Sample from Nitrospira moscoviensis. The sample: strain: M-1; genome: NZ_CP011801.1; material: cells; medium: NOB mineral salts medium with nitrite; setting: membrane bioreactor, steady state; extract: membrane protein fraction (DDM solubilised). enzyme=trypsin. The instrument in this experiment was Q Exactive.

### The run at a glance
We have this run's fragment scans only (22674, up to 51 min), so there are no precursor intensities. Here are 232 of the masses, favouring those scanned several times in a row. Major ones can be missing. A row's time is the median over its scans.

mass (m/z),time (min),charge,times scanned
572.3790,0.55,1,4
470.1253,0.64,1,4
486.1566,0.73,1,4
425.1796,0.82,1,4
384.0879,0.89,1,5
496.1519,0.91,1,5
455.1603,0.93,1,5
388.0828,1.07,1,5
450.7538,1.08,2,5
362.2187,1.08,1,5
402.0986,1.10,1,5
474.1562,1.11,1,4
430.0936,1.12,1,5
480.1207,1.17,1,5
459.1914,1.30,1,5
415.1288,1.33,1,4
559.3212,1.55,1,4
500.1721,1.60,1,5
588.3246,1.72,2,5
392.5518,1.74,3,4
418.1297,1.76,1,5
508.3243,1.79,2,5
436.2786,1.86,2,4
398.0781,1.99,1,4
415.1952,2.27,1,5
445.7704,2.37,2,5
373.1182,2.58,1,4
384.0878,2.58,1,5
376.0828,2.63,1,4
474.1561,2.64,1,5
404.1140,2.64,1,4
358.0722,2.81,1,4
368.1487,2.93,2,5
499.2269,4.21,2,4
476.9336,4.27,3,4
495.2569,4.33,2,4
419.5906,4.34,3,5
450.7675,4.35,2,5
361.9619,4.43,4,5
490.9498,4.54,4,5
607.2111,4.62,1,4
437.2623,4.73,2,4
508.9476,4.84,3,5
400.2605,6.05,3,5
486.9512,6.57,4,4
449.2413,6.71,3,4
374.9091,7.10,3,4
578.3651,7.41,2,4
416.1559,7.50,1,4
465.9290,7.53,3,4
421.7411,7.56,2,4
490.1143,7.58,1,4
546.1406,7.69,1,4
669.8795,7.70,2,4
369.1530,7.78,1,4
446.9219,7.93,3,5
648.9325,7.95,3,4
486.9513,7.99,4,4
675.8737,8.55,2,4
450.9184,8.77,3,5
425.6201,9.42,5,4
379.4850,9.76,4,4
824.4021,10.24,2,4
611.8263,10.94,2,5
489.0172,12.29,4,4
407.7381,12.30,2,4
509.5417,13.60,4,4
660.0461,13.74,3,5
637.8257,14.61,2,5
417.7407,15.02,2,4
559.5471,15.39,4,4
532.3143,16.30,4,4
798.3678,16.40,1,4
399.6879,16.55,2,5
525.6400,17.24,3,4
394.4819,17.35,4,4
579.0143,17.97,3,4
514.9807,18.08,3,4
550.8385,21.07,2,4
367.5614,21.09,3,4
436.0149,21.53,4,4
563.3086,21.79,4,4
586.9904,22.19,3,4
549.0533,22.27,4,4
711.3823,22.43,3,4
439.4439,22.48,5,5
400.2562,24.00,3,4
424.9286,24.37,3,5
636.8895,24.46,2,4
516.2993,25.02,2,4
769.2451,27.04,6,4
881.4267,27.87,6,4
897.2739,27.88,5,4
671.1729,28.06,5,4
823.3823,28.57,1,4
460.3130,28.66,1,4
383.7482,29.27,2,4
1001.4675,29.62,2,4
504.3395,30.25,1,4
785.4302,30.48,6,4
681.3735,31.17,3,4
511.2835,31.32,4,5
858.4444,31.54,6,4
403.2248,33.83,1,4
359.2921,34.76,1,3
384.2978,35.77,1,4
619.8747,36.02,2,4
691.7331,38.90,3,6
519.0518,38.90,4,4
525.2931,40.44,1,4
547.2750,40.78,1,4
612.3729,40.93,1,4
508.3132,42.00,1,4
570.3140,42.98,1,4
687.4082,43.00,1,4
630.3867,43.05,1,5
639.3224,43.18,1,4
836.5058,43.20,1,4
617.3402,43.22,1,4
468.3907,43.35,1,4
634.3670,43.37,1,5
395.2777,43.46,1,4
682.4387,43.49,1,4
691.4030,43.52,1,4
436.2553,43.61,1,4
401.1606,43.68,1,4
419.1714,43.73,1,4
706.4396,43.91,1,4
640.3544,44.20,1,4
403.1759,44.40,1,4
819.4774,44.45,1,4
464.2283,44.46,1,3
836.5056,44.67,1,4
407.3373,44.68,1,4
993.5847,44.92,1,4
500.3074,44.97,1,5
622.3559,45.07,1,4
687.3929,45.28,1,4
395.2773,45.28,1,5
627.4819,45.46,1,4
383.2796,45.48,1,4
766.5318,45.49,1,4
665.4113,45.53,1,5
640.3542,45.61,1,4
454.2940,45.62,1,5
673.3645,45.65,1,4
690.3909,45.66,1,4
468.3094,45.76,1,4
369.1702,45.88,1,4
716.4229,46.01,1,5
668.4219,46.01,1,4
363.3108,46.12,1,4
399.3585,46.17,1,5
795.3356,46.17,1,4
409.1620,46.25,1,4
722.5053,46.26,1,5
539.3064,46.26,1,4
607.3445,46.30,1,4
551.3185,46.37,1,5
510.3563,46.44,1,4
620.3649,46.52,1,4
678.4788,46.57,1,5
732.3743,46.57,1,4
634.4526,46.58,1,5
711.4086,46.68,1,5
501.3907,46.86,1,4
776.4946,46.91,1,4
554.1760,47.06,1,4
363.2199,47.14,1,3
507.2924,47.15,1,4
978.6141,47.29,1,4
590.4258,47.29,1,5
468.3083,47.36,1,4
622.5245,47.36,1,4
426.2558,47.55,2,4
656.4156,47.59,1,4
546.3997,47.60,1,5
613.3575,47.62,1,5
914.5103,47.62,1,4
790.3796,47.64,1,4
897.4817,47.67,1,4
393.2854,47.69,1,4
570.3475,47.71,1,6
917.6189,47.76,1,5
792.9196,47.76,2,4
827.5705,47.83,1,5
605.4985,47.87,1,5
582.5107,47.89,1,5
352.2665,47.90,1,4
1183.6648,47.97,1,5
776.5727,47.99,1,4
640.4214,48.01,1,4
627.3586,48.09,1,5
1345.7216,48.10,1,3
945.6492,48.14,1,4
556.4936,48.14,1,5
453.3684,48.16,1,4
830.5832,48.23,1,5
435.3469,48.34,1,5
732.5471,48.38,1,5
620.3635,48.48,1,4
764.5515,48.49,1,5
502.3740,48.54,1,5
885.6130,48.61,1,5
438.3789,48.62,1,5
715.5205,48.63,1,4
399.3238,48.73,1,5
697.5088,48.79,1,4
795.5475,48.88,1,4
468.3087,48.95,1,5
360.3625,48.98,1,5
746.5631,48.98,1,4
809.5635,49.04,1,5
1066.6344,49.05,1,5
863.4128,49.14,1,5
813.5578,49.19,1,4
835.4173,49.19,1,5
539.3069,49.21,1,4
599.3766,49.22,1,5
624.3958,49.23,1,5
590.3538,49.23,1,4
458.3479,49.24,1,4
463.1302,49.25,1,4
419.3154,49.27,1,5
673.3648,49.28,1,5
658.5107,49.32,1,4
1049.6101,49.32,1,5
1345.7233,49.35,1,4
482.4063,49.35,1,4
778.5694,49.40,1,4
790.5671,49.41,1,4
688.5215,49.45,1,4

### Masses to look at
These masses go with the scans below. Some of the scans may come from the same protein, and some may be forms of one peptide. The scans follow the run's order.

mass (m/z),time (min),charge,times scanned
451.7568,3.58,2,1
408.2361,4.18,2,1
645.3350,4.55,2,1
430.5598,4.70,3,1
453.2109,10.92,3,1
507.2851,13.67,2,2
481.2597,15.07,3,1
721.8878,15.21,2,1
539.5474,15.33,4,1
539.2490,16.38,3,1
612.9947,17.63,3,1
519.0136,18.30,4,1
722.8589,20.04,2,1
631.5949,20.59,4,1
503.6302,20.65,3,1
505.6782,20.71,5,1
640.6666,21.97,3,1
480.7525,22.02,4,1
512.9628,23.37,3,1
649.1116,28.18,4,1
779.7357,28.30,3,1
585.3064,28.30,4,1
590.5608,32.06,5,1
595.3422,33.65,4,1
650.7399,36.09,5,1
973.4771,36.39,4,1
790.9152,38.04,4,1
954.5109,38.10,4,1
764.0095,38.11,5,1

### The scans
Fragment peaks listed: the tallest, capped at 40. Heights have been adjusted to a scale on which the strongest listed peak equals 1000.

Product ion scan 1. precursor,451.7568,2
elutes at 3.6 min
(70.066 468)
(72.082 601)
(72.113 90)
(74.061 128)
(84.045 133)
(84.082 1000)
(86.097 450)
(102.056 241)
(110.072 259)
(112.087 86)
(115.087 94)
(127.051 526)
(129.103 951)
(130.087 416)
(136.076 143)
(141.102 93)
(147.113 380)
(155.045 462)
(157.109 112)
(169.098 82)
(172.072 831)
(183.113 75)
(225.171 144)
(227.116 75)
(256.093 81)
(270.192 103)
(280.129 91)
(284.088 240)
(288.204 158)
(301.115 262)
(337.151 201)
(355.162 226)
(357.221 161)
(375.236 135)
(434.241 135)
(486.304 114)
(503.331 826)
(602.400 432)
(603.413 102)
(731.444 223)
Interpreted peaks:
m/z 72.082: imm(V)
m/z 84.045: imm(E-H2O)
m/z 84.082: imm(K-NH3)
m/z 86.097: imm(L/I)
m/z 102.056: imm(E)
m/z 112.087: imm(R-NH3)
m/z 129.103: y1-H2O
m/z 130.087: y1-NH3
m/z 147.113: y1
m/z 155.045: b2-NH3
m/z 172.072: b2
m/z 270.192: int(RI)
m/z 284.088: b3-NH3
m/z 301.115: b3
m/z 357.221: y6-H2O++
m/z 486.304: y4-NH3
m/z 503.331: y4
m/z 602.400: y5
m/z 731.444: y6
Peptide call: GNEVSRIK (0.98)
From: Plastocyanin-like domain-containing protein (NITMOv2_3660, A0A0K2GHG0)

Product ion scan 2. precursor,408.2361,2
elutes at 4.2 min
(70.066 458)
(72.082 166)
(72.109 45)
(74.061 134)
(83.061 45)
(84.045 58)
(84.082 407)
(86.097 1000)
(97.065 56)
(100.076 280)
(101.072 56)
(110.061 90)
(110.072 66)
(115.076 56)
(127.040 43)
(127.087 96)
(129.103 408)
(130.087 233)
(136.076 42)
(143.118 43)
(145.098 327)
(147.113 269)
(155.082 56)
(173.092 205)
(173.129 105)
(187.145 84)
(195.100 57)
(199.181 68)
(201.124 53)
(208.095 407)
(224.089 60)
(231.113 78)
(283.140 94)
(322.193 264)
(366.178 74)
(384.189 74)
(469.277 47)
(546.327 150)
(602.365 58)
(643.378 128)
Interpreted peaks:
m/z 70.066: imm(P)
m/z 74.061: imm(T)
m/z 84.045: imm(Q-NH3)
m/z 84.082: imm(K-NH3)
m/z 86.097: imm(L/I)
m/z 101.072: imm(Q)
m/z 129.103: y1-H2O
m/z 130.087: y1-NH3
m/z 145.098: a2
m/z 147.113: y1
m/z 155.082: b2-H2O
m/z 173.092: b2
m/z 283.140: int(PGQ)
m/z 322.193: y6++
m/z 384.189: int(TPGQ)
m/z 546.327: y5
m/z 643.378: y6
Peptide call: ATPGQTLK (0.55)
From: Putative General secretion pathway protein D (NITMOv2_3369, A0A0K2GFN2), if the peptide is right

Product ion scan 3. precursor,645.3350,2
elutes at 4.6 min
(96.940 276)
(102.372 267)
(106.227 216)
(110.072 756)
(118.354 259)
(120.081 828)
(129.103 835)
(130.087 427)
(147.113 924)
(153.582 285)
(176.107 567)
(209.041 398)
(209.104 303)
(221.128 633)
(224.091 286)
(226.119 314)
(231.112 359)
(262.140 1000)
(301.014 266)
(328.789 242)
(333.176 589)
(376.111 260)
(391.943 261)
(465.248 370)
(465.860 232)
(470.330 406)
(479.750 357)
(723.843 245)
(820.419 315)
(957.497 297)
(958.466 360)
Interpreted peaks:
m/z 110.072: imm(H)
m/z 120.081: imm(F)
m/z 129.103: y1-H2O
m/z 130.087: y1-NH3
m/z 147.113: y1
m/z 209.104: int(HA)
m/z 221.128: a2
m/z 231.112: b2-H2O
m/z 262.140: y2
m/z 333.176: y3
m/z 820.419: b7
m/z 957.497: b8
Peptide call: FTVQRSTHADK (0.90)
From: Small ribosomal subunit protein uS10 (rpsJ, A0A0K2G9K4)

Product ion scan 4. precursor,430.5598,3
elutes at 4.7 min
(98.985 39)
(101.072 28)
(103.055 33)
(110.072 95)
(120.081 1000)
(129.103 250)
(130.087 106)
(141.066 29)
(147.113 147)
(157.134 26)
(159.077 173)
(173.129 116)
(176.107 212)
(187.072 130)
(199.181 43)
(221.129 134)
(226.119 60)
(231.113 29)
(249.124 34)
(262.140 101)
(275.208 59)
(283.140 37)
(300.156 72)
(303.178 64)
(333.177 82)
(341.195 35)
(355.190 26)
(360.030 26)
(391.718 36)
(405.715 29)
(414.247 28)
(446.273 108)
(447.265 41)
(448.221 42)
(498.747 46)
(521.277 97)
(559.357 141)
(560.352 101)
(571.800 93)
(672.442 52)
The same neutral mass as scan 3, at another charge and at about the same time. The peaks in common include that scan's y1, y2 and y3.
Interpreted peaks:
m/z 101.072: imm(Q)
m/z 110.072: imm(H)
m/z 120.081: imm(F)
m/z 129.103: y1-H2O
m/z 130.087: y1-NH3
m/z 147.113: y1
m/z 159.077: int(AD-CO)
m/z 187.072: int(AD)
m/z 221.129: a2
m/z 231.113: b2-H2O
m/z 249.124: b2
m/z 262.140: y2
m/z 333.177: y3
m/z 521.277: y9++
m/z 571.800: y10++
Peptide call: FTVQRSTHADK (0.99)
From: Small ribosomal subunit protein uS10 (rpsJ, A0A0K2G9K4)

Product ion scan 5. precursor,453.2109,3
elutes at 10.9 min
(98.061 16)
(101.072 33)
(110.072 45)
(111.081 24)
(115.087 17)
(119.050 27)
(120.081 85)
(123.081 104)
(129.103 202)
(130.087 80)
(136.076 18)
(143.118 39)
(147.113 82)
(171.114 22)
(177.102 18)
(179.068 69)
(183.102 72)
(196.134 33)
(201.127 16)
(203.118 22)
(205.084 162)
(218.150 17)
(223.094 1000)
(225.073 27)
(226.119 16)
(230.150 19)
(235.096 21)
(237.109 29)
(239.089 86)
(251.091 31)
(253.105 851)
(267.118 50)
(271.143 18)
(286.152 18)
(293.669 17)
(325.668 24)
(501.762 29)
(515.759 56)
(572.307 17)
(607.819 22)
Interpreted peaks: -
Peptide call: no confident match

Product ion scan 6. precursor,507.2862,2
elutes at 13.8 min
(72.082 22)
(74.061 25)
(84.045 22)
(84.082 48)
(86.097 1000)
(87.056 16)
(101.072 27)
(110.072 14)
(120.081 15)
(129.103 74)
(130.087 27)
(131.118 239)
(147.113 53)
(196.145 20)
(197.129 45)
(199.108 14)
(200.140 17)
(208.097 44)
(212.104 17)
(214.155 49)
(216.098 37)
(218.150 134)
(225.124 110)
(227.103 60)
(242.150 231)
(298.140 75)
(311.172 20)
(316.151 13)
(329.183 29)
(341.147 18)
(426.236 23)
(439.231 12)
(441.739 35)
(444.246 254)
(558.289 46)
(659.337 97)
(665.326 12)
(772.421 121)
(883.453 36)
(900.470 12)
Interpreted peaks:
m/z 74.061: imm(T)
m/z 84.045: imm(E-H2O)
m/z 84.082: imm(K-NH3)
m/z 86.097: imm(L/I)
m/z 87.056: imm(N)
m/z 101.072: imm(Q)
m/z 129.103: y1-H2O
m/z 130.087: y1-NH3
m/z 147.113: y1
m/z 199.108: int(PE-CO)
m/z 200.140: y2-H2O
m/z 212.104: int(NP)
m/z 214.155: a2
m/z 216.098: int(TN)
m/z 218.150: y2
m/z 225.124: b2-NH3
m/z 227.103: int(PE)
m/z 242.150: b2
m/z 298.140: int(PEA)
m/z 329.183: y3-H2O
m/z 341.147: int(NPE)
m/z 426.236: y4-H2O
m/z 441.739: y8-H2O++
m/z 444.246: y4
m/z 558.289: y5
m/z 659.337: y6
m/z 772.421: y7
m/z 883.453: y8-NH3
Peptide call: IQITNPEAK (0.99)
From: Plastocyanin-like domain-containing protein (NITMOv2_3660, A0A0K2GHG0)

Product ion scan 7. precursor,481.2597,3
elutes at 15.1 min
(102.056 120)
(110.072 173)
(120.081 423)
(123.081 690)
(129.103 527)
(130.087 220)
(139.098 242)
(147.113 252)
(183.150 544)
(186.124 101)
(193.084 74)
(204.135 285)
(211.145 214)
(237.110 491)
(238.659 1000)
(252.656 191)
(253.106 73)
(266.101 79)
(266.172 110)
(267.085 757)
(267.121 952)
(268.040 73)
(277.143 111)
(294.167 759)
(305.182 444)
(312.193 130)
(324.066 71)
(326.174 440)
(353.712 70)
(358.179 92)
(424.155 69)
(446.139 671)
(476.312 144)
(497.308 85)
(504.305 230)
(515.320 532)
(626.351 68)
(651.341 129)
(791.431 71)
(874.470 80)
Interpreted peaks:
m/z 102.056: imm(E)
m/z 110.072: imm(H)
m/z 120.081: imm(F)
m/z 129.103: y1-H2O
m/z 130.087: y1-NH3
m/z 147.113: y1
m/z 186.124: y2-H2O
m/z 204.135: y2
m/z 252.656: b4++
m/z 266.172: a2
m/z 277.143: b2-NH3
m/z 294.167: b2
m/z 305.182: y3
m/z 312.193: int(PLT)
m/z 326.174: b5++
m/z 358.179: int(PIM(ox))
m/z 424.155: int(M(ox)FE)
m/z 476.312: a4
m/z 497.308: y5-H2O
m/z 504.305: b4
m/z 515.320: y5
m/z 626.351: y6-H2O
m/z 651.341: b5
m/z 791.431: y7
m/z 874.470: y8-CH4SO
Peptide call: RHPIM(ox)FEPLTGK (0.99)
From: Plastocyanin-like domain-containing protein (NITMOv2_3660, A0A0K2GHG0)

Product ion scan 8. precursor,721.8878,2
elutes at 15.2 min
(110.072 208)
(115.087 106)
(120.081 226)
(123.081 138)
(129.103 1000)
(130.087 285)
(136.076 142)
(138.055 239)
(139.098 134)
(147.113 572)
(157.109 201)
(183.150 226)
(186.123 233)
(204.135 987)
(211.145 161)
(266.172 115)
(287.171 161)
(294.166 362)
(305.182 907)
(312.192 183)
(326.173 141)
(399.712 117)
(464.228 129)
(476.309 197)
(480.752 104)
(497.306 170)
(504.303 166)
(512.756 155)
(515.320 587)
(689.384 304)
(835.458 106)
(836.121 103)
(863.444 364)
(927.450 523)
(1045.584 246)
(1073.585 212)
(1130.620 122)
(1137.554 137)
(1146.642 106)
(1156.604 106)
Interpreted peaks:
m/z 110.072: imm(H)
m/z 120.081: imm(F)
m/z 129.103: y1-H2O
m/z 130.087: y1-NH3
m/z 147.113: y1
m/z 183.150: int(PI-CO)
m/z 186.123: y2-H2O
m/z 204.135: y2
m/z 211.145: int(PI)
m/z 266.172: a2
m/z 287.171: y3-H2O
m/z 294.166: b2
m/z 305.182: y3
m/z 312.192: int(PLT)
m/z 399.712: b6++
m/z 464.228: b7++
m/z 476.309: a4
m/z 497.306: y5-H2O
m/z 504.303: b4
m/z 512.756: b8++
m/z 515.320: y5
m/z 689.384: prec-CH4SO++
m/z 927.450: b7
m/z 1073.585: b9-CH4SO
Peptide call: RHPIM(ox)FEPLTGK isolated at M+1 (0.99)
From: Plastocyanin-like domain-containing protein (NITMOv2_3660, A0A0K2GHG0)

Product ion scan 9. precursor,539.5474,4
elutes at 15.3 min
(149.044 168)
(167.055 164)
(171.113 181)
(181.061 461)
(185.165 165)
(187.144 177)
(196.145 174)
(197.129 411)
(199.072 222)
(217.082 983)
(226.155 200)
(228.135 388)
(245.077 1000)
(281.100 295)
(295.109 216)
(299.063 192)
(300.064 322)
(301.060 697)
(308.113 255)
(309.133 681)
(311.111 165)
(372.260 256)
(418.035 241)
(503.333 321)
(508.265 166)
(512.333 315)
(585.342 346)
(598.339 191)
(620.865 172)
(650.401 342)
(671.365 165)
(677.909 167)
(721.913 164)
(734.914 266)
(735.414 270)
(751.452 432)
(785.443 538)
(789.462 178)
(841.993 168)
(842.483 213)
Interpreted peaks:
m/z 217.082: a2
m/z 245.077: b2
m/z 620.865: y11++
m/z 734.914: y13++
m/z 735.414: y13++ isotope
m/z 785.443: y14++
m/z 841.993: y15++
Peptide call: DEVQLTDIEGRPVSRKPSK isolated at M+1 (0.90)
From: Glutamine--fructose-6-phosphate aminotransferase [isomerizing] (glmS, A0A0K2GGT3)

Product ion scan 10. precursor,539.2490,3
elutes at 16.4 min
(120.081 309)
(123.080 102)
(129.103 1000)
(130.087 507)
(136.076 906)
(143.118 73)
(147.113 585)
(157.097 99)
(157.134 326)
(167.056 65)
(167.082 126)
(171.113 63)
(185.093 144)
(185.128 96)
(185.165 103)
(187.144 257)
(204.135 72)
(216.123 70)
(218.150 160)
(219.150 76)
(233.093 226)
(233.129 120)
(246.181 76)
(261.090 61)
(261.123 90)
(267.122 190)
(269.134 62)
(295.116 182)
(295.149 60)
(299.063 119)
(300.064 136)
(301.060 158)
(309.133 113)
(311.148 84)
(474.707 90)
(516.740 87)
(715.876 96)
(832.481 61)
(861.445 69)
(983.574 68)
Interpreted peaks: -
Peptide call: not identified

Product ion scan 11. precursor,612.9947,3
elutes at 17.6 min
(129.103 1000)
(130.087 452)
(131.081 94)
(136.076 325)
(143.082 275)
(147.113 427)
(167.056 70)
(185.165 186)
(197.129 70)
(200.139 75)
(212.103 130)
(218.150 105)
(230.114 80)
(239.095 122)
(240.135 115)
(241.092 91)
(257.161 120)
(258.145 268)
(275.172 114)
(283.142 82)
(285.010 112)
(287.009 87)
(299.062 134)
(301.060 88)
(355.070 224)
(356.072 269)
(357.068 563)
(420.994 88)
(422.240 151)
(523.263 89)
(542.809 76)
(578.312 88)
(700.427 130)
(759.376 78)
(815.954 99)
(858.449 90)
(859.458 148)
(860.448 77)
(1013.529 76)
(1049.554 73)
Interpreted peaks:
m/z 129.103: y1-H2O
m/z 130.087: y1-NH3
m/z 143.082: b2
m/z 147.113: y1
m/z 212.103: b3-H2O
m/z 230.114: b3
m/z 257.161: y2-H2O
m/z 258.145: y2-NH3
m/z 275.172: y2
m/z 283.142: b4-H2O
m/z 422.240: y3
m/z 578.312: b11++
Peptide call: AASAKDRVLQDM(ox)LFQK (0.90)
From: Putative Peptidyl-prolyl cis-trans isomerase D (NITMOv2_0866, A0A0K2G8J9)

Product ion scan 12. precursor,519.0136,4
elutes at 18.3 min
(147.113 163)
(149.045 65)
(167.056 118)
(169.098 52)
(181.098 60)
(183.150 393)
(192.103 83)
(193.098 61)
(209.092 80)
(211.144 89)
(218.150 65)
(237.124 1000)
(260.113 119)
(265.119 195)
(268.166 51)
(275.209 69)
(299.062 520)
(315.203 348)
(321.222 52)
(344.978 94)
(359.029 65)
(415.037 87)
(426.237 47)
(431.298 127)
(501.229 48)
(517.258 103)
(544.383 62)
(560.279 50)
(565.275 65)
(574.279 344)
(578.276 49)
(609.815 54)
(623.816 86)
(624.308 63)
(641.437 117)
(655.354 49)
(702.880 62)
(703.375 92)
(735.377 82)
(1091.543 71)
Interpreted peaks:
m/z 147.113: y1
m/z 218.150: y2
m/z 237.124: a2
m/z 265.119: b2
m/z 315.203: y3
m/z 426.237: y4-NH3
m/z 703.375: y13-CH4SO++
m/z 735.377: y13++
Peptide call: TYEPIPN(deam)GFRM(ox)VAHQPAK (0.65)
From: Rieske iron-sulfur protein (NITMOv2_4519, A0A0K2GIW0), if the peptide is right

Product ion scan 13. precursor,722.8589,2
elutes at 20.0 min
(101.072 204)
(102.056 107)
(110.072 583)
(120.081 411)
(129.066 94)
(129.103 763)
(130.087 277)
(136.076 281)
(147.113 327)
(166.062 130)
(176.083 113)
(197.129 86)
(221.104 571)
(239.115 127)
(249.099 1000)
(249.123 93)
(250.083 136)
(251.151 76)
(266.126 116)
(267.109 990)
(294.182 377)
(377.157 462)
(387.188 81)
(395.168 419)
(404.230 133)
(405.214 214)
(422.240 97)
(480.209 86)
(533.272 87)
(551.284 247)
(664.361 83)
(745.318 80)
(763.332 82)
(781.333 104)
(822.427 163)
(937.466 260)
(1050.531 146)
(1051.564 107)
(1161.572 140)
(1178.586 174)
Interpreted peaks:
m/z 101.072: imm(Q)
m/z 102.056: a1
m/z 110.072: imm(H)
m/z 120.081: imm(F)
m/z 129.103: y1-H2O
m/z 130.087: y1-NH3
m/z 147.113: y1
m/z 239.115: a2
m/z 249.099: b2-H2O
m/z 266.126: int(HQ)
m/z 267.109: b2
m/z 294.182: y2
m/z 377.157: b3-H2O
m/z 387.188: int(IDSA)
m/z 395.168: b3
m/z 404.230: y3-H2O
m/z 405.214: y3-NH3
m/z 422.240: y3
m/z 533.272: y4-H2O
m/z 551.284: y4
m/z 664.361: y5
m/z 763.332: b7-H2O
m/z 822.427: y7
m/z 937.466: y8
m/z 1050.531: y9
m/z 1161.572: y10-NH3
m/z 1178.586: y10
Peptide call: EHQIDSAIEQFK (0.99)
From: Putative General secretion pathway protein D (NITMOv2_3369, A0A0K2GFN2)

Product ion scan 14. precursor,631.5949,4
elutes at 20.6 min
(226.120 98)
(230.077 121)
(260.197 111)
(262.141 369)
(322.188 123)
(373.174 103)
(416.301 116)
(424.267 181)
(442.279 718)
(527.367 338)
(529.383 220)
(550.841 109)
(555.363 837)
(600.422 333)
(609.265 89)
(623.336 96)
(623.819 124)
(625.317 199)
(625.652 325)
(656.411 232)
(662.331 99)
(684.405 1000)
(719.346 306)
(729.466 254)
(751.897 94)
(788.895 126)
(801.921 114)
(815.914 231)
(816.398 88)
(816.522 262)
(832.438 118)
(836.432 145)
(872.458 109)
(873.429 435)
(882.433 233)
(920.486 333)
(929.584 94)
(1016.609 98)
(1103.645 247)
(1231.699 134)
Interpreted peaks:
m/z 260.197: y2
m/z 416.301: y3
m/z 424.267: b4-H2O
m/z 442.279: b4
m/z 527.367: a5
m/z 529.383: y4
m/z 555.363: b5
m/z 600.422: y5
m/z 609.265: int(PASSEH)
m/z 656.411: a6
m/z 684.405: b6
m/z 729.466: y6
m/z 788.895: b15-H2O++
m/z 836.432: y15++
m/z 920.486: y17++
m/z 929.584: y8
m/z 1016.609: y9
m/z 1103.645: y10
m/z 1231.699: y11
Peptide call: RALTIEPASSEHQSSLSEAIRLK (0.99)
From: Putative General secretion pathway protein D (NITMOv2_3369, A0A0K2GFN2)

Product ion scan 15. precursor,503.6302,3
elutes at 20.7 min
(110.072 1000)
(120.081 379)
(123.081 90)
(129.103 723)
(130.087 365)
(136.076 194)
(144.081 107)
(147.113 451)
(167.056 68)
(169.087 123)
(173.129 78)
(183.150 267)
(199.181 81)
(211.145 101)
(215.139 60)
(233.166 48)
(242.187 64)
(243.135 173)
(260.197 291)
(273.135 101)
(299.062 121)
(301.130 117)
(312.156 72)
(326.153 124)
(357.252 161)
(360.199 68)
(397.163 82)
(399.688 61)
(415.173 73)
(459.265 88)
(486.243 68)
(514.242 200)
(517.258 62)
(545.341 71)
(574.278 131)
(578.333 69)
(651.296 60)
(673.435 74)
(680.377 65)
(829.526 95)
Interpreted peaks:
m/z 110.072: imm(H)
m/z 120.081: imm(F)
m/z 129.103: y1-H2O
m/z 130.087: y1-NH3
m/z 136.076: imm(Y)
m/z 147.113: y1
m/z 183.150: int(LP-CO)
m/z 211.145: int(LP)
m/z 242.187: y2-H2O
m/z 260.197: y2
m/z 273.135: a2
m/z 301.130: b2
m/z 326.153: b5++
m/z 357.252: y3
m/z 397.163: b3-H2O
m/z 399.688: b6++
m/z 415.173: b3
m/z 486.243: a4
m/z 514.242: b4
m/z 651.296: b5
Peptide call: HYNVHFIKLPIK (0.99)
From: Plastocyanin-like domain-containing protein (NITMOv2_3660, A0A0K2GHG0)

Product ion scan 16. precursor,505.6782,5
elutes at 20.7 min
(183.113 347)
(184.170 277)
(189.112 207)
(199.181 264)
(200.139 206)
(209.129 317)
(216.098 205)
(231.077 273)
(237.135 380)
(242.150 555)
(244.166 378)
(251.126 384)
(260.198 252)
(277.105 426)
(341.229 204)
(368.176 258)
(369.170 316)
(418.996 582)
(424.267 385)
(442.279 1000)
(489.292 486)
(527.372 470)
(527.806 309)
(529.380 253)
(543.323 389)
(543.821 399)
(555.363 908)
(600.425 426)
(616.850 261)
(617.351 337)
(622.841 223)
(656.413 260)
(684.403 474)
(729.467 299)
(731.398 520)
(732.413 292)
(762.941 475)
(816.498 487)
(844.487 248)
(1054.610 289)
Interpreted peaks:
m/z 200.139: y3-NH3++
m/z 260.198: y2
m/z 341.229: b3
m/z 424.267: b4-H2O
m/z 442.279: b4
m/z 527.372: a5
m/z 529.380: y4
m/z 543.323: y10-H2O++
m/z 543.821: y10-NH3++
m/z 555.363: b5
m/z 600.425: y5
m/z 656.413: a6
m/z 684.403: b6
m/z 729.467: y6
m/z 816.498: y7
Peptide call: RALTIEPASSEHQSSLSEAIRLK isolated at M+1 (0.85)
From: Putative General secretion pathway protein D (NITMOv2_3369, A0A0K2GFN2)

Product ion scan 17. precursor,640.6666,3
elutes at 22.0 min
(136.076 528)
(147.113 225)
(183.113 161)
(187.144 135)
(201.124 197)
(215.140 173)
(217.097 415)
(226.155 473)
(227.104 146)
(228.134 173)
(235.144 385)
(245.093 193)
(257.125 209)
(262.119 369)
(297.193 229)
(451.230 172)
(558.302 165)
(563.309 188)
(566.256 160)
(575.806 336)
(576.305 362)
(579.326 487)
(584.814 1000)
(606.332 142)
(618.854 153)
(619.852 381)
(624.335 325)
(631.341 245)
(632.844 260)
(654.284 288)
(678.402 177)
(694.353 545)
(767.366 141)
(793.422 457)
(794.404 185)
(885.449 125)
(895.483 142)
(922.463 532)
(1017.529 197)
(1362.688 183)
Interpreted peaks:
m/z 147.113: y1
m/z 245.093: b2-NH3
m/z 262.119: b2
m/z 297.193: int(PKA)
m/z 558.302: b5
m/z 579.326: y4
m/z 624.335: int(PKAPET)
m/z 694.353: y5
m/z 767.366: b7-NH3
m/z 793.422: y6
m/z 885.449: b8
m/z 922.463: y7
m/z 1017.529: y8-H2O
m/z 1362.688: y11
Peptide call: FNPKAPETIEVDFERK (0.99)
From: Plastocyanin-like domain-containing protein (NITMOv2_3660, A0A0K2GHG0)

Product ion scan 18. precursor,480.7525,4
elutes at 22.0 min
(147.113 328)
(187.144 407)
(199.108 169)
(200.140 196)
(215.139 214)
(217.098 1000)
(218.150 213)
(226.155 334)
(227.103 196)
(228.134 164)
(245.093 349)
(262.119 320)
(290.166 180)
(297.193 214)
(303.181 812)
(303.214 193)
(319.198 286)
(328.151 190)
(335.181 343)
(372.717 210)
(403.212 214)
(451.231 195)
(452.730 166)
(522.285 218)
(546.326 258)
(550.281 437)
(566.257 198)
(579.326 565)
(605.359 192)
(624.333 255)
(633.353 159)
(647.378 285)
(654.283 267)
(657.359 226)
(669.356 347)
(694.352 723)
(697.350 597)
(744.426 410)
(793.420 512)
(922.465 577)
The same neutral mass as scan 17, in a different charge state and at about the same time. The peaks in common include scan 17's b2, y1, y4, y5, y6 and y7.
Interpreted peaks:
m/z 147.113: y1
m/z 245.093: b2-NH3
m/z 262.119: b2
m/z 290.166: y4++
m/z 297.193: int(PKA)
m/z 303.214: y2
m/z 328.151: int(PET)
m/z 452.730: y7-H2O++
m/z 579.326: y4
m/z 624.333: int(PKAPET)
m/z 694.352: y5
m/z 793.420: y6
m/z 922.465: y7
Peptide call: FNPKAPETIEVDFERK (0.90)
From: Plastocyanin-like domain-containing protein (NITMOv2_3660, A0A0K2GHG0)
Further peaks fit a co-eluting peptide: M(ox)VRFFPTNLTAK [z=3] - y2 218.150, y3 319.198, b3 403.212, y5 546.326, b4 550.281, y6 647.378, b5 697.350, y7 744.426

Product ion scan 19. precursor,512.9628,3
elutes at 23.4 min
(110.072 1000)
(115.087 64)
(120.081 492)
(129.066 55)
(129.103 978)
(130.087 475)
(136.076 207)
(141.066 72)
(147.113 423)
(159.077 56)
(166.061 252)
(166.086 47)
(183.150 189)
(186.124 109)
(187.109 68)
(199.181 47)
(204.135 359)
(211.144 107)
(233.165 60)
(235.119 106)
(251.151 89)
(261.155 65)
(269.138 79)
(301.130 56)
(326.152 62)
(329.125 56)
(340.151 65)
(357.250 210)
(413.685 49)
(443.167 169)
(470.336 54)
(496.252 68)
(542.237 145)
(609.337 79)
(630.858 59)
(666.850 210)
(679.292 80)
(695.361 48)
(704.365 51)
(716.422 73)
Compared with scan 15, this peptide measures about 28.00 Da heavier. Recurring here: scan 15's y1 and y3. Shifted by that mass, divided by the ion's charge: that scan's b2 to 329.125, b3 to 443.167, b4 to 542.237, b5 to 679.292, b5++ to 340.151.
Interpreted peaks:
m/z 110.072: imm(H)
m/z 120.081: imm(F)
m/z 129.103: y1-H2O
m/z 130.087: y1-NH3
m/z 136.076: imm(Y)
m/z 147.113: y1
m/z 166.061: b1
m/z 183.150: int(LP-CO)
m/z 211.144: int(LP)
m/z 301.130: a2
m/z 329.125: b2
m/z 340.151: b5++
m/z 357.250: y3
m/z 413.685: b6++
m/z 443.167: b3
m/z 470.336: y4
m/z 542.237: b4
m/z 679.292: b5
Peptide call: (fo)-HYNVHFIKLPIK (0.85)
From: Plastocyanin-like domain-containing protein (NITMOv2_3660, A0A0K2GHG0)

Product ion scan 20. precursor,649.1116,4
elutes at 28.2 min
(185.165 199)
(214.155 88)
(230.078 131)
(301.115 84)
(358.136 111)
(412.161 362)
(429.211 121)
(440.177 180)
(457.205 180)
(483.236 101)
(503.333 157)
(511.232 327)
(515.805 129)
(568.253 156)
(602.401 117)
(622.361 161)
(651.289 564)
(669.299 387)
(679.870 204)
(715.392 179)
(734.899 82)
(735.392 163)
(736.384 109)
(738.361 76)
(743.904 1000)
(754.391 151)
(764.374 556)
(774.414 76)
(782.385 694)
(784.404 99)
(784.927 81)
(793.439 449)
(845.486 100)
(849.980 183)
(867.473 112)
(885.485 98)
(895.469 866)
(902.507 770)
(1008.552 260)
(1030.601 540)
Interpreted peaks:
m/z 230.078: int(DN)
m/z 301.115: int(ADN)
m/z 358.136: int(GADN)
m/z 412.161: b3
m/z 429.211: int(KGNE)
m/z 483.236: a4
m/z 503.333: y4
m/z 511.232: b4
m/z 515.805: y9++
m/z 568.253: b5
m/z 602.401: y5
m/z 622.361: y11++
m/z 651.289: b6-H2O
m/z 669.299: b6
m/z 679.870: y12++
m/z 715.392: y13++
m/z 734.899: y14-H2O++
m/z 735.392: y14-NH3++
m/z 743.904: y14++
m/z 754.391: a7
m/z 764.374: b7-H2O
m/z 782.385: b7
m/z 784.927: y15-NH3++
m/z 793.439: y15++
m/z 845.486: y7
m/z 849.980: y16++
m/z 867.473: a8
m/z 885.485: y8-NH3
m/z 895.469: b8
m/z 902.507: y8
m/z 1008.552: b9
m/z 1030.601: y9
Peptide call: (pyro)-QYHVGTLILVGADNVKGNEVSRIK (0.99)
From: Plastocyanin-like domain-containing protein (NITMOv2_3660, A0A0K2GHG0)

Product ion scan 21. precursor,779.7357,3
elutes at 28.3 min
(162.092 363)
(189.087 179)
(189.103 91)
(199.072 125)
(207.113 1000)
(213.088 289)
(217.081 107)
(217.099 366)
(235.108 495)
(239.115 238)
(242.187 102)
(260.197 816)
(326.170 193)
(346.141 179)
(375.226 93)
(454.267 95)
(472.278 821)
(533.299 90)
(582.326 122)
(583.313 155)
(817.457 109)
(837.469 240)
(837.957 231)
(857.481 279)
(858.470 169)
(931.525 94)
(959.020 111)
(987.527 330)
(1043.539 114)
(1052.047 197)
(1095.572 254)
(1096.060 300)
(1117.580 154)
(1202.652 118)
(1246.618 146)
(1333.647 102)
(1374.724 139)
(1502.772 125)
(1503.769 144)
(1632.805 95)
Interpreted peaks:
m/z 189.087: int(SE-CO)
m/z 199.072: int(SE-H2O)
m/z 207.113: a2
m/z 213.088: int(PD)
m/z 217.081: int(SE)
m/z 217.099: b2-H2O
m/z 235.108: b2
m/z 242.187: y2-H2O
m/z 260.197: y2
m/z 346.141: b3-H2O
m/z 375.226: y3
m/z 454.267: y4-H2O
m/z 472.278: y4
m/z 582.326: y5-H2O
m/z 583.313: y5-NH3
m/z 837.469: y14++
m/z 857.481: y7
m/z 959.020: y16++
m/z 987.527: y17++
m/z 1043.539: y18-NH3++
m/z 1052.047: y18++
m/z 1095.572: y19++
m/z 1096.060: b19++
m/z 1117.580: y9-H2O
m/z 1202.652: b11
Peptide call: FSEGGWGIIRVYDKEQPDLK (0.99)
From: Plastocyanin-like domain-containing protein (NITMOv2_3660, A0A0K2GHG0)

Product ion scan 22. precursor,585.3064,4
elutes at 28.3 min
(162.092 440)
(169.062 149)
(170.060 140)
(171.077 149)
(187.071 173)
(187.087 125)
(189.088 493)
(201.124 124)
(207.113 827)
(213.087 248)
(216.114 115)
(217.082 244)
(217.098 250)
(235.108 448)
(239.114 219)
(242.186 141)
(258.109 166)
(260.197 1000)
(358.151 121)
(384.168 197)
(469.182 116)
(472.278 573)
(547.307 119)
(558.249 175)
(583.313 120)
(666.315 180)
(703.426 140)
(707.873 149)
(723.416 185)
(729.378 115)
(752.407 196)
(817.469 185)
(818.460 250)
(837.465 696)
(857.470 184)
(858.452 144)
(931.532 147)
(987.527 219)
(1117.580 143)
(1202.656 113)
Interpreted peaks:
m/z 169.062: int(EG-H2O)
m/z 187.071: int(EG)
m/z 189.088: int(SE-CO)
m/z 207.113: a2
m/z 213.087: int(PD)
m/z 217.082: int(SE)
m/z 217.098: b2-H2O
m/z 235.108: b2
m/z 242.186: y2-H2O
m/z 258.109: int(EQ)
m/z 260.197: y2
m/z 358.151: int(GGWG)
m/z 472.278: y4
m/z 583.313: y5-NH3
m/z 729.378: y6
m/z 752.407: y12++
m/z 837.465: y14++
m/z 857.470: y7
m/z 987.527: y17++
Peptide call: FSEGGWGIIRVYDKEQPDLK isolated at M+1 (0.90)
From: Plastocyanin-like domain-containing protein (NITMOv2_3660, A0A0K2GHG0)

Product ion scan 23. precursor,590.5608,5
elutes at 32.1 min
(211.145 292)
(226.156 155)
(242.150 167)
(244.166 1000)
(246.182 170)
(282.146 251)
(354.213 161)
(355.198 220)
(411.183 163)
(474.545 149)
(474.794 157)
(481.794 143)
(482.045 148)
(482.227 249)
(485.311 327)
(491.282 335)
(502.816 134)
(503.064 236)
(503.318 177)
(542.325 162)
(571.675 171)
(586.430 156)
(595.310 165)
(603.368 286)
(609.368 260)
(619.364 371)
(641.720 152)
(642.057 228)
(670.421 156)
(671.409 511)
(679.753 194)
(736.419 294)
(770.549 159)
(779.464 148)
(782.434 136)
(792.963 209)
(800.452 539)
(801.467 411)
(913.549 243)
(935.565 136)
Interpreted peaks: -
Peptide call: not identified

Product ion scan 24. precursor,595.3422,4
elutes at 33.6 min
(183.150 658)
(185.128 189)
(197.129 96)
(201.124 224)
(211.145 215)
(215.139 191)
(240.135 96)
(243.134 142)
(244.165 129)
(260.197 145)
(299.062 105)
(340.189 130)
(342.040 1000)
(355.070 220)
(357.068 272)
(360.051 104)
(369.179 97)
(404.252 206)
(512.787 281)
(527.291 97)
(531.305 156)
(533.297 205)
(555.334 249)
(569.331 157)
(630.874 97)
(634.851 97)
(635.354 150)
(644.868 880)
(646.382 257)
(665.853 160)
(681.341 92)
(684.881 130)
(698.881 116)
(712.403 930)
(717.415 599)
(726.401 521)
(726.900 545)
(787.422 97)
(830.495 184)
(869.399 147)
Interpreted peaks:
m/z 260.197: y2
m/z 404.252: y4
m/z 531.305: b4
m/z 533.297: y5
m/z 644.868: b11++
m/z 646.382: y6
m/z 717.415: y7
m/z 726.401: b12++
m/z 726.900: b12++ isotope
m/z 830.495: y8
Peptide call: RNFLFLGRGINYPIALEGSLK (0.90)
From: Glutamine--fructose-6-phosphate aminotransferase [isomerizing] (glmS, A0A0K2GGT3)

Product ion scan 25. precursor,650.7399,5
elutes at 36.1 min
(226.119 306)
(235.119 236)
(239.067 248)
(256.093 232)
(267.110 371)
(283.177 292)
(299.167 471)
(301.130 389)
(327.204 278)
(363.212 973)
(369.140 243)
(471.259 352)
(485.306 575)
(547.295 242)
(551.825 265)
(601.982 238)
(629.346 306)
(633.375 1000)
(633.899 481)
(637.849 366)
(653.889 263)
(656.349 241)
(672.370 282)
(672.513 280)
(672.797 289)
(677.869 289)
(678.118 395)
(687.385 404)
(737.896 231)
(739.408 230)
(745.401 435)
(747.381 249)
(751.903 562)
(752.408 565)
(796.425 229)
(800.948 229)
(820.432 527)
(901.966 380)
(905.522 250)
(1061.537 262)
Interpreted peaks:
m/z 256.093: b3-NH3
m/z 485.306: y4-NH3
m/z 547.295: y14+++
m/z 551.825: y9++
m/z 637.849: y11++
m/z 687.385: y12++
m/z 751.903: y13++
m/z 752.408: y13++ isotope
m/z 820.432: y14++
m/z 901.966: y15++
Peptide call: NGTGPDFREFVLIYHEVGDEAFRPLNKK isolated at M+1 (0.45) / N(deam)GTGPDFREFVLIYHEVGDEAFRPLNKK (0.10)
A deamidated peptide is hard to tell from a heavier isotope of the unmodified one.
From: Plastocyanin-like domain-containing protein (NITMOv2_3660, A0A0K2GHG0), if the peptide is right

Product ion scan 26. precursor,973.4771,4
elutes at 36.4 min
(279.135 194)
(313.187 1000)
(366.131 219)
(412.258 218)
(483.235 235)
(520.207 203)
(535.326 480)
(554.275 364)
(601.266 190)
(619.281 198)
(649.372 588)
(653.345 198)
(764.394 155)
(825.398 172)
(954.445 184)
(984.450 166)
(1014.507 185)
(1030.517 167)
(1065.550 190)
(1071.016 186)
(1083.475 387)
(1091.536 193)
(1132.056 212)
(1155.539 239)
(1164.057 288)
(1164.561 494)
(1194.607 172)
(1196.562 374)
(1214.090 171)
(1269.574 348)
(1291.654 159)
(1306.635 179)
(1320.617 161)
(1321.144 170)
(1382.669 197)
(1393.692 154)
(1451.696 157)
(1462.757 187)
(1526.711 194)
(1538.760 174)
Interpreted peaks:
m/z 313.187: b3
m/z 366.131: int(SYD)
m/z 412.258: b4
m/z 535.326: y4
m/z 649.372: y5
m/z 653.345: y11-NH3++
m/z 764.394: y6
m/z 1030.517: b10-H2O
m/z 1065.550: y9
m/z 1071.016: y19++
m/z 1132.056: y20-CH4SO++
m/z 1155.539: y20-NH3++
m/z 1164.057: y20++
m/z 1164.561: y20++ isotope
m/z 1194.607: y10
m/z 1306.635: y22++
m/z 1538.760: y13
Peptide call: AQIVSYDATVLDWVWNGNVAM(ox)SEKESTIDNPKYK isolated at M+3 (0.55) / AQIVSYDATVLDWVWN(deam)GNVAM(ox)SEKESTIDNPKYK isolated at M+2 (0.30) / AQIVSYDATVLDWVWNGN(deam)VAM(ox)SEKESTIDNPKYK isolated at M+2 (0.05)
A deamidated peptide is hard to tell from a heavier isotope of the unmodified one.
From: Plastocyanin-like domain-containing protein (NITMOv2_3660, A0A0K2GHG0)

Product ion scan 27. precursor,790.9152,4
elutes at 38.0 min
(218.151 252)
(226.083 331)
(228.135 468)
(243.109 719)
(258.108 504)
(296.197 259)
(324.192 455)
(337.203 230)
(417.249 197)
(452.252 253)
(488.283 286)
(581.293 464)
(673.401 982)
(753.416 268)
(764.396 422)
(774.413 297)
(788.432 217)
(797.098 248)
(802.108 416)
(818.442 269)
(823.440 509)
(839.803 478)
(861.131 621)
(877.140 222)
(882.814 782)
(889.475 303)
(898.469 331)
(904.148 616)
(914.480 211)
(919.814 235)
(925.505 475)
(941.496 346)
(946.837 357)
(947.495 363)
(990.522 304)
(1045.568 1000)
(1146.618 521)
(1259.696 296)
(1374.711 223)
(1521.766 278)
Interpreted peaks:
m/z 218.151: y2
m/z 226.083: b3-NH3
m/z 243.109: b3
m/z 417.249: y4
m/z 488.283: y5
m/z 764.396: y7
m/z 1045.568: y10
m/z 1146.618: y11
m/z 1259.696: y12
Peptide call: NGAFDTDLYQRLLAANHLTPAIFEAAQAK isolated at M+1 (0.85)
From: Putative Peptidyl-prolyl cis-trans isomerase D (NITMOv2_0866, A0A0K2G8J9)

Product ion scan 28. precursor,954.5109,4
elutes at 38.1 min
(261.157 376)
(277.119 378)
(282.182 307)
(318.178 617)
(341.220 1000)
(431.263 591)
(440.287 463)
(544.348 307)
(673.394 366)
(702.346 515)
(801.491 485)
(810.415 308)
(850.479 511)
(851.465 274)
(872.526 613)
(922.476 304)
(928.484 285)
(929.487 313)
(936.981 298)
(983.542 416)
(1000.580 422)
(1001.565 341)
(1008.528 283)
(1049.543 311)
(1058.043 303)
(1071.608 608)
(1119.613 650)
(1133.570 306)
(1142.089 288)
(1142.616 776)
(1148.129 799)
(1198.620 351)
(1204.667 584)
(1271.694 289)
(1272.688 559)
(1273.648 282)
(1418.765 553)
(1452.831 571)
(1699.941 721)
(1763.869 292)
Interpreted peaks:
m/z 261.157: y2
m/z 277.119: int(FE)
m/z 282.182: int(PAI)
m/z 318.178: y3
m/z 431.263: y4
m/z 544.348: y5
m/z 673.394: y6
m/z 801.491: y7
m/z 850.479: y16++
m/z 872.526: y8
m/z 983.542: y9-NH3
m/z 1000.580: y9
m/z 1058.043: b19++
m/z 1071.608: y10
m/z 1133.570: b21-NH3++
m/z 1142.089: b21++
m/z 1198.620: b22++
m/z 1271.694: y12
m/z 1272.688: y12 isotope
m/z 1418.765: y13
m/z 1699.941: y16
m/z 1763.869: b16
Peptide call: NGAFDTDLYQRLLAANHLTPAIFEAAQAKEILGNK isolated at M+1 (0.90)
From: Putative Peptidyl-prolyl cis-trans isomerase D (NITMOv2_0866, A0A0K2G8J9)

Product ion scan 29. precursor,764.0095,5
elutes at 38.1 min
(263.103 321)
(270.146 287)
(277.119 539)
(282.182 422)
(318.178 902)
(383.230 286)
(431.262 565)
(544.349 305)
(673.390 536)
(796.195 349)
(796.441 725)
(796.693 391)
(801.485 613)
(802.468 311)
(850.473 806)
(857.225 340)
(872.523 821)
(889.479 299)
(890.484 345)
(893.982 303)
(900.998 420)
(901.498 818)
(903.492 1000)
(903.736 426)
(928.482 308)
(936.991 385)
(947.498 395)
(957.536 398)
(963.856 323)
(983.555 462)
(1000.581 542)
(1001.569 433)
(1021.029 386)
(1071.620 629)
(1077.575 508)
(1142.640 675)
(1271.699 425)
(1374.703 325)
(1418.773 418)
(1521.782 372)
Interpreted peaks:
m/z 263.103: int(FD)
m/z 270.146: int(TPA)
m/z 277.119: int(FE)
m/z 282.182: int(PAI)
m/z 318.178: y3
m/z 383.230: int(LTPA)
m/z 431.262: y4
m/z 544.349: y5
m/z 673.390: y6
m/z 801.485: y7
m/z 850.473: y16++
m/z 872.523: y8
m/z 900.998: y17++
m/z 901.498: y17++ isotope
m/z 957.536: y18++
m/z 983.555: y9-NH3
m/z 1000.581: y9
m/z 1071.620: y10
m/z 1271.699: y12
m/z 1418.773: y13
Peptide call: NGAFDTDLYQRLLAANHLTPAIFEAAQAKEILGNK isolated at M+2 (0.70) / N(deam)GAFDTDLYQRLLAANHLTPAIFEAAQAKEILGNK isolated at M+1 (0.15)
A deamidated peptide is hard to tell from a heavier isotope of the unmodified one.
From: Putative Peptidyl-prolyl cis-trans isomerase D (NITMOv2_0866, A0A0K2G8J9)

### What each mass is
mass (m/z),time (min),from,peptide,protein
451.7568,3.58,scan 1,GNEVSRIK,Plastocyanin-like domain-containing protein (A0A0K2GHG0)
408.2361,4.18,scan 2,ATPGQTLK (uncertain),"Putative General secretion pathway protein D (A0A0K2GFN2), if the peptide is right"
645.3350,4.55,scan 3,FTVQRSTHADK,rpsJ
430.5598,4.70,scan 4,FTVQRSTHADK,rpsJ
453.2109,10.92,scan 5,not assigned,-
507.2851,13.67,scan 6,IQITNPEAK,Plastocyanin-like domain-containing protein (A0A0K2GHG0)
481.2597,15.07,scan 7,RHPIM(ox)FEPLTGK,Plastocyanin-like domain-containing protein (A0A0K2GHG0)
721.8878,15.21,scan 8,RHPIM(ox)FEPLTGK isolated at M+1,Plastocyanin-like domain-containing protein (A0A0K2GHG0)
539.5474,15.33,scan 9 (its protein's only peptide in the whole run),DEVQLTDIEGRPVSRKPSK isolated at M+1,glmS (rests on one peptide)
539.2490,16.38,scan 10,not assigned,-
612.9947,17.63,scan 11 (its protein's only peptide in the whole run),AASAKDRVLQDM(ox)LFQK,Putative Peptidyl-prolyl cis-trans isomerase D (A0A0K2G8J9) (rests on one peptide)
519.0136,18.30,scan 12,TYEPIPN(deam)GFRM(ox)VAHQPAK (uncertain),"Rieske iron-sulfur protein (A0A0K2GIW0), if the peptide is right"
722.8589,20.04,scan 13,EHQIDSAIEQFK,Putative General secretion pathway protein D (A0A0K2GFN2)
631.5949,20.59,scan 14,RALTIEPASSEHQSSLSEAIRLK,Putative General secretion pathway protein D (A0A0K2GFN2)
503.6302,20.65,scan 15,HYNVHFIKLPIK,Plastocyanin-like domain-containing protein (A0A0K2GHG0)
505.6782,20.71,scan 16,RALTIEPASSEHQSSLSEAIRLK isolated at M+1,Putative General secretion pathway protein D (A0A0K2GFN2)
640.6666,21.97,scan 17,FNPKAPETIEVDFERK,Plastocyanin-like domain-containing protein (A0A0K2GHG0)
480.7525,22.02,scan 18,FNPKAPETIEVDFERK,Plastocyanin-like domain-containing protein (A0A0K2GHG0)
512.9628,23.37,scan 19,(fo)-HYNVHFIKLPIK,Plastocyanin-like domain-containing protein (A0A0K2GHG0)
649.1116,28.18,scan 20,(pyro)-QYHVGTLILVGADNVKGNEVSRIK,Plastocyanin-like domain-containing protein (A0A0K2GHG0)
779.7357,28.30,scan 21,FSEGGWGIIRVYDKEQPDLK,Plastocyanin-like domain-containing protein (A0A0K2GHG0)
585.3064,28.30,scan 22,FSEGGWGIIRVYDKEQPDLK isolated at M+1,Plastocyanin-like domain-containing protein (A0A0K2GHG0)
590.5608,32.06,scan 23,not assigned,-
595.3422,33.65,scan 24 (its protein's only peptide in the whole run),RNFLFLGRGINYPIALEGSLK,glmS (rests on one peptide)
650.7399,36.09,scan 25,NGTGPDFREFVLIYHEVGDEAFRPLNKK isolated at M+1 (only a guess),"Plastocyanin-like domain-containing protein (A0A0K2GHG0), if the peptide is right"
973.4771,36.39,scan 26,AQIVSYDATVLDWVWNGNVAM(ox)SEKESTIDNPKYK isolated at M+3 (uncertain),Plastocyanin-like domain-containing protein (A0A0K2GHG0)
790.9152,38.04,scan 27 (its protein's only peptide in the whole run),NGAFDTDLYQRLLAANHLTPAIFEAAQAK isolated at M+1,Putative Peptidyl-prolyl cis-trans isomerase D (A0A0K2G8J9) (rests on one peptide)
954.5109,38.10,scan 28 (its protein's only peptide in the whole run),NGAFDTDLYQRLLAANHLTPAIFEAAQAKEILGNK isolated at M+1,Putative Peptidyl-prolyl cis-trans isomerase D (A0A0K2G8J9) (rests on one peptide)
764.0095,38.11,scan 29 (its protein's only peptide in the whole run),NGAFDTDLYQRLLAANHLTPAIFEAAQAKEILGNK isolated at M+2 (uncertain),Putative Peptidyl-prolyl cis-trans isomerase D (A0A0K2G8J9) (rests on one peptide)

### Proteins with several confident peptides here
- Scans 1, 6, 7, 8, 15, 17, 18, 19, 20, 21, 22 and 26: 8 peptides of Plastocyanin-like domain-containing protein (NITMOv2_3660, A0A0K2GHG0). These scans cover residues 621-654, 661-672, 733-744, 880-903, 1183-1202 and 1242-1266 of its 1614 residues. Scan 25 may belong here too.
- Scans 9 and 24: 2 peptides of Glutamine--fructose-6-phosphate aminotransferase [isomerizing] (glmS, A0A0K2GGT3). These scans cover residues 217-235 and 466-486 of its 609 residues.
- Scans 11, 27, 28 and 29: 3 peptides of Putative Peptidyl-prolyl cis-trans isomerase D (NITMOv2_0866, A0A0K2G8J9). These scans cover residues 124-158 and 192-207 of its 232 residues.
- Scans 13, 14 and 16: 2 peptides of Putative General secretion pathway protein D (NITMOv2_3369, A0A0K2GFN2). These scans cover residues 93-127 of its 770 residues. Scan 2 may belong here too.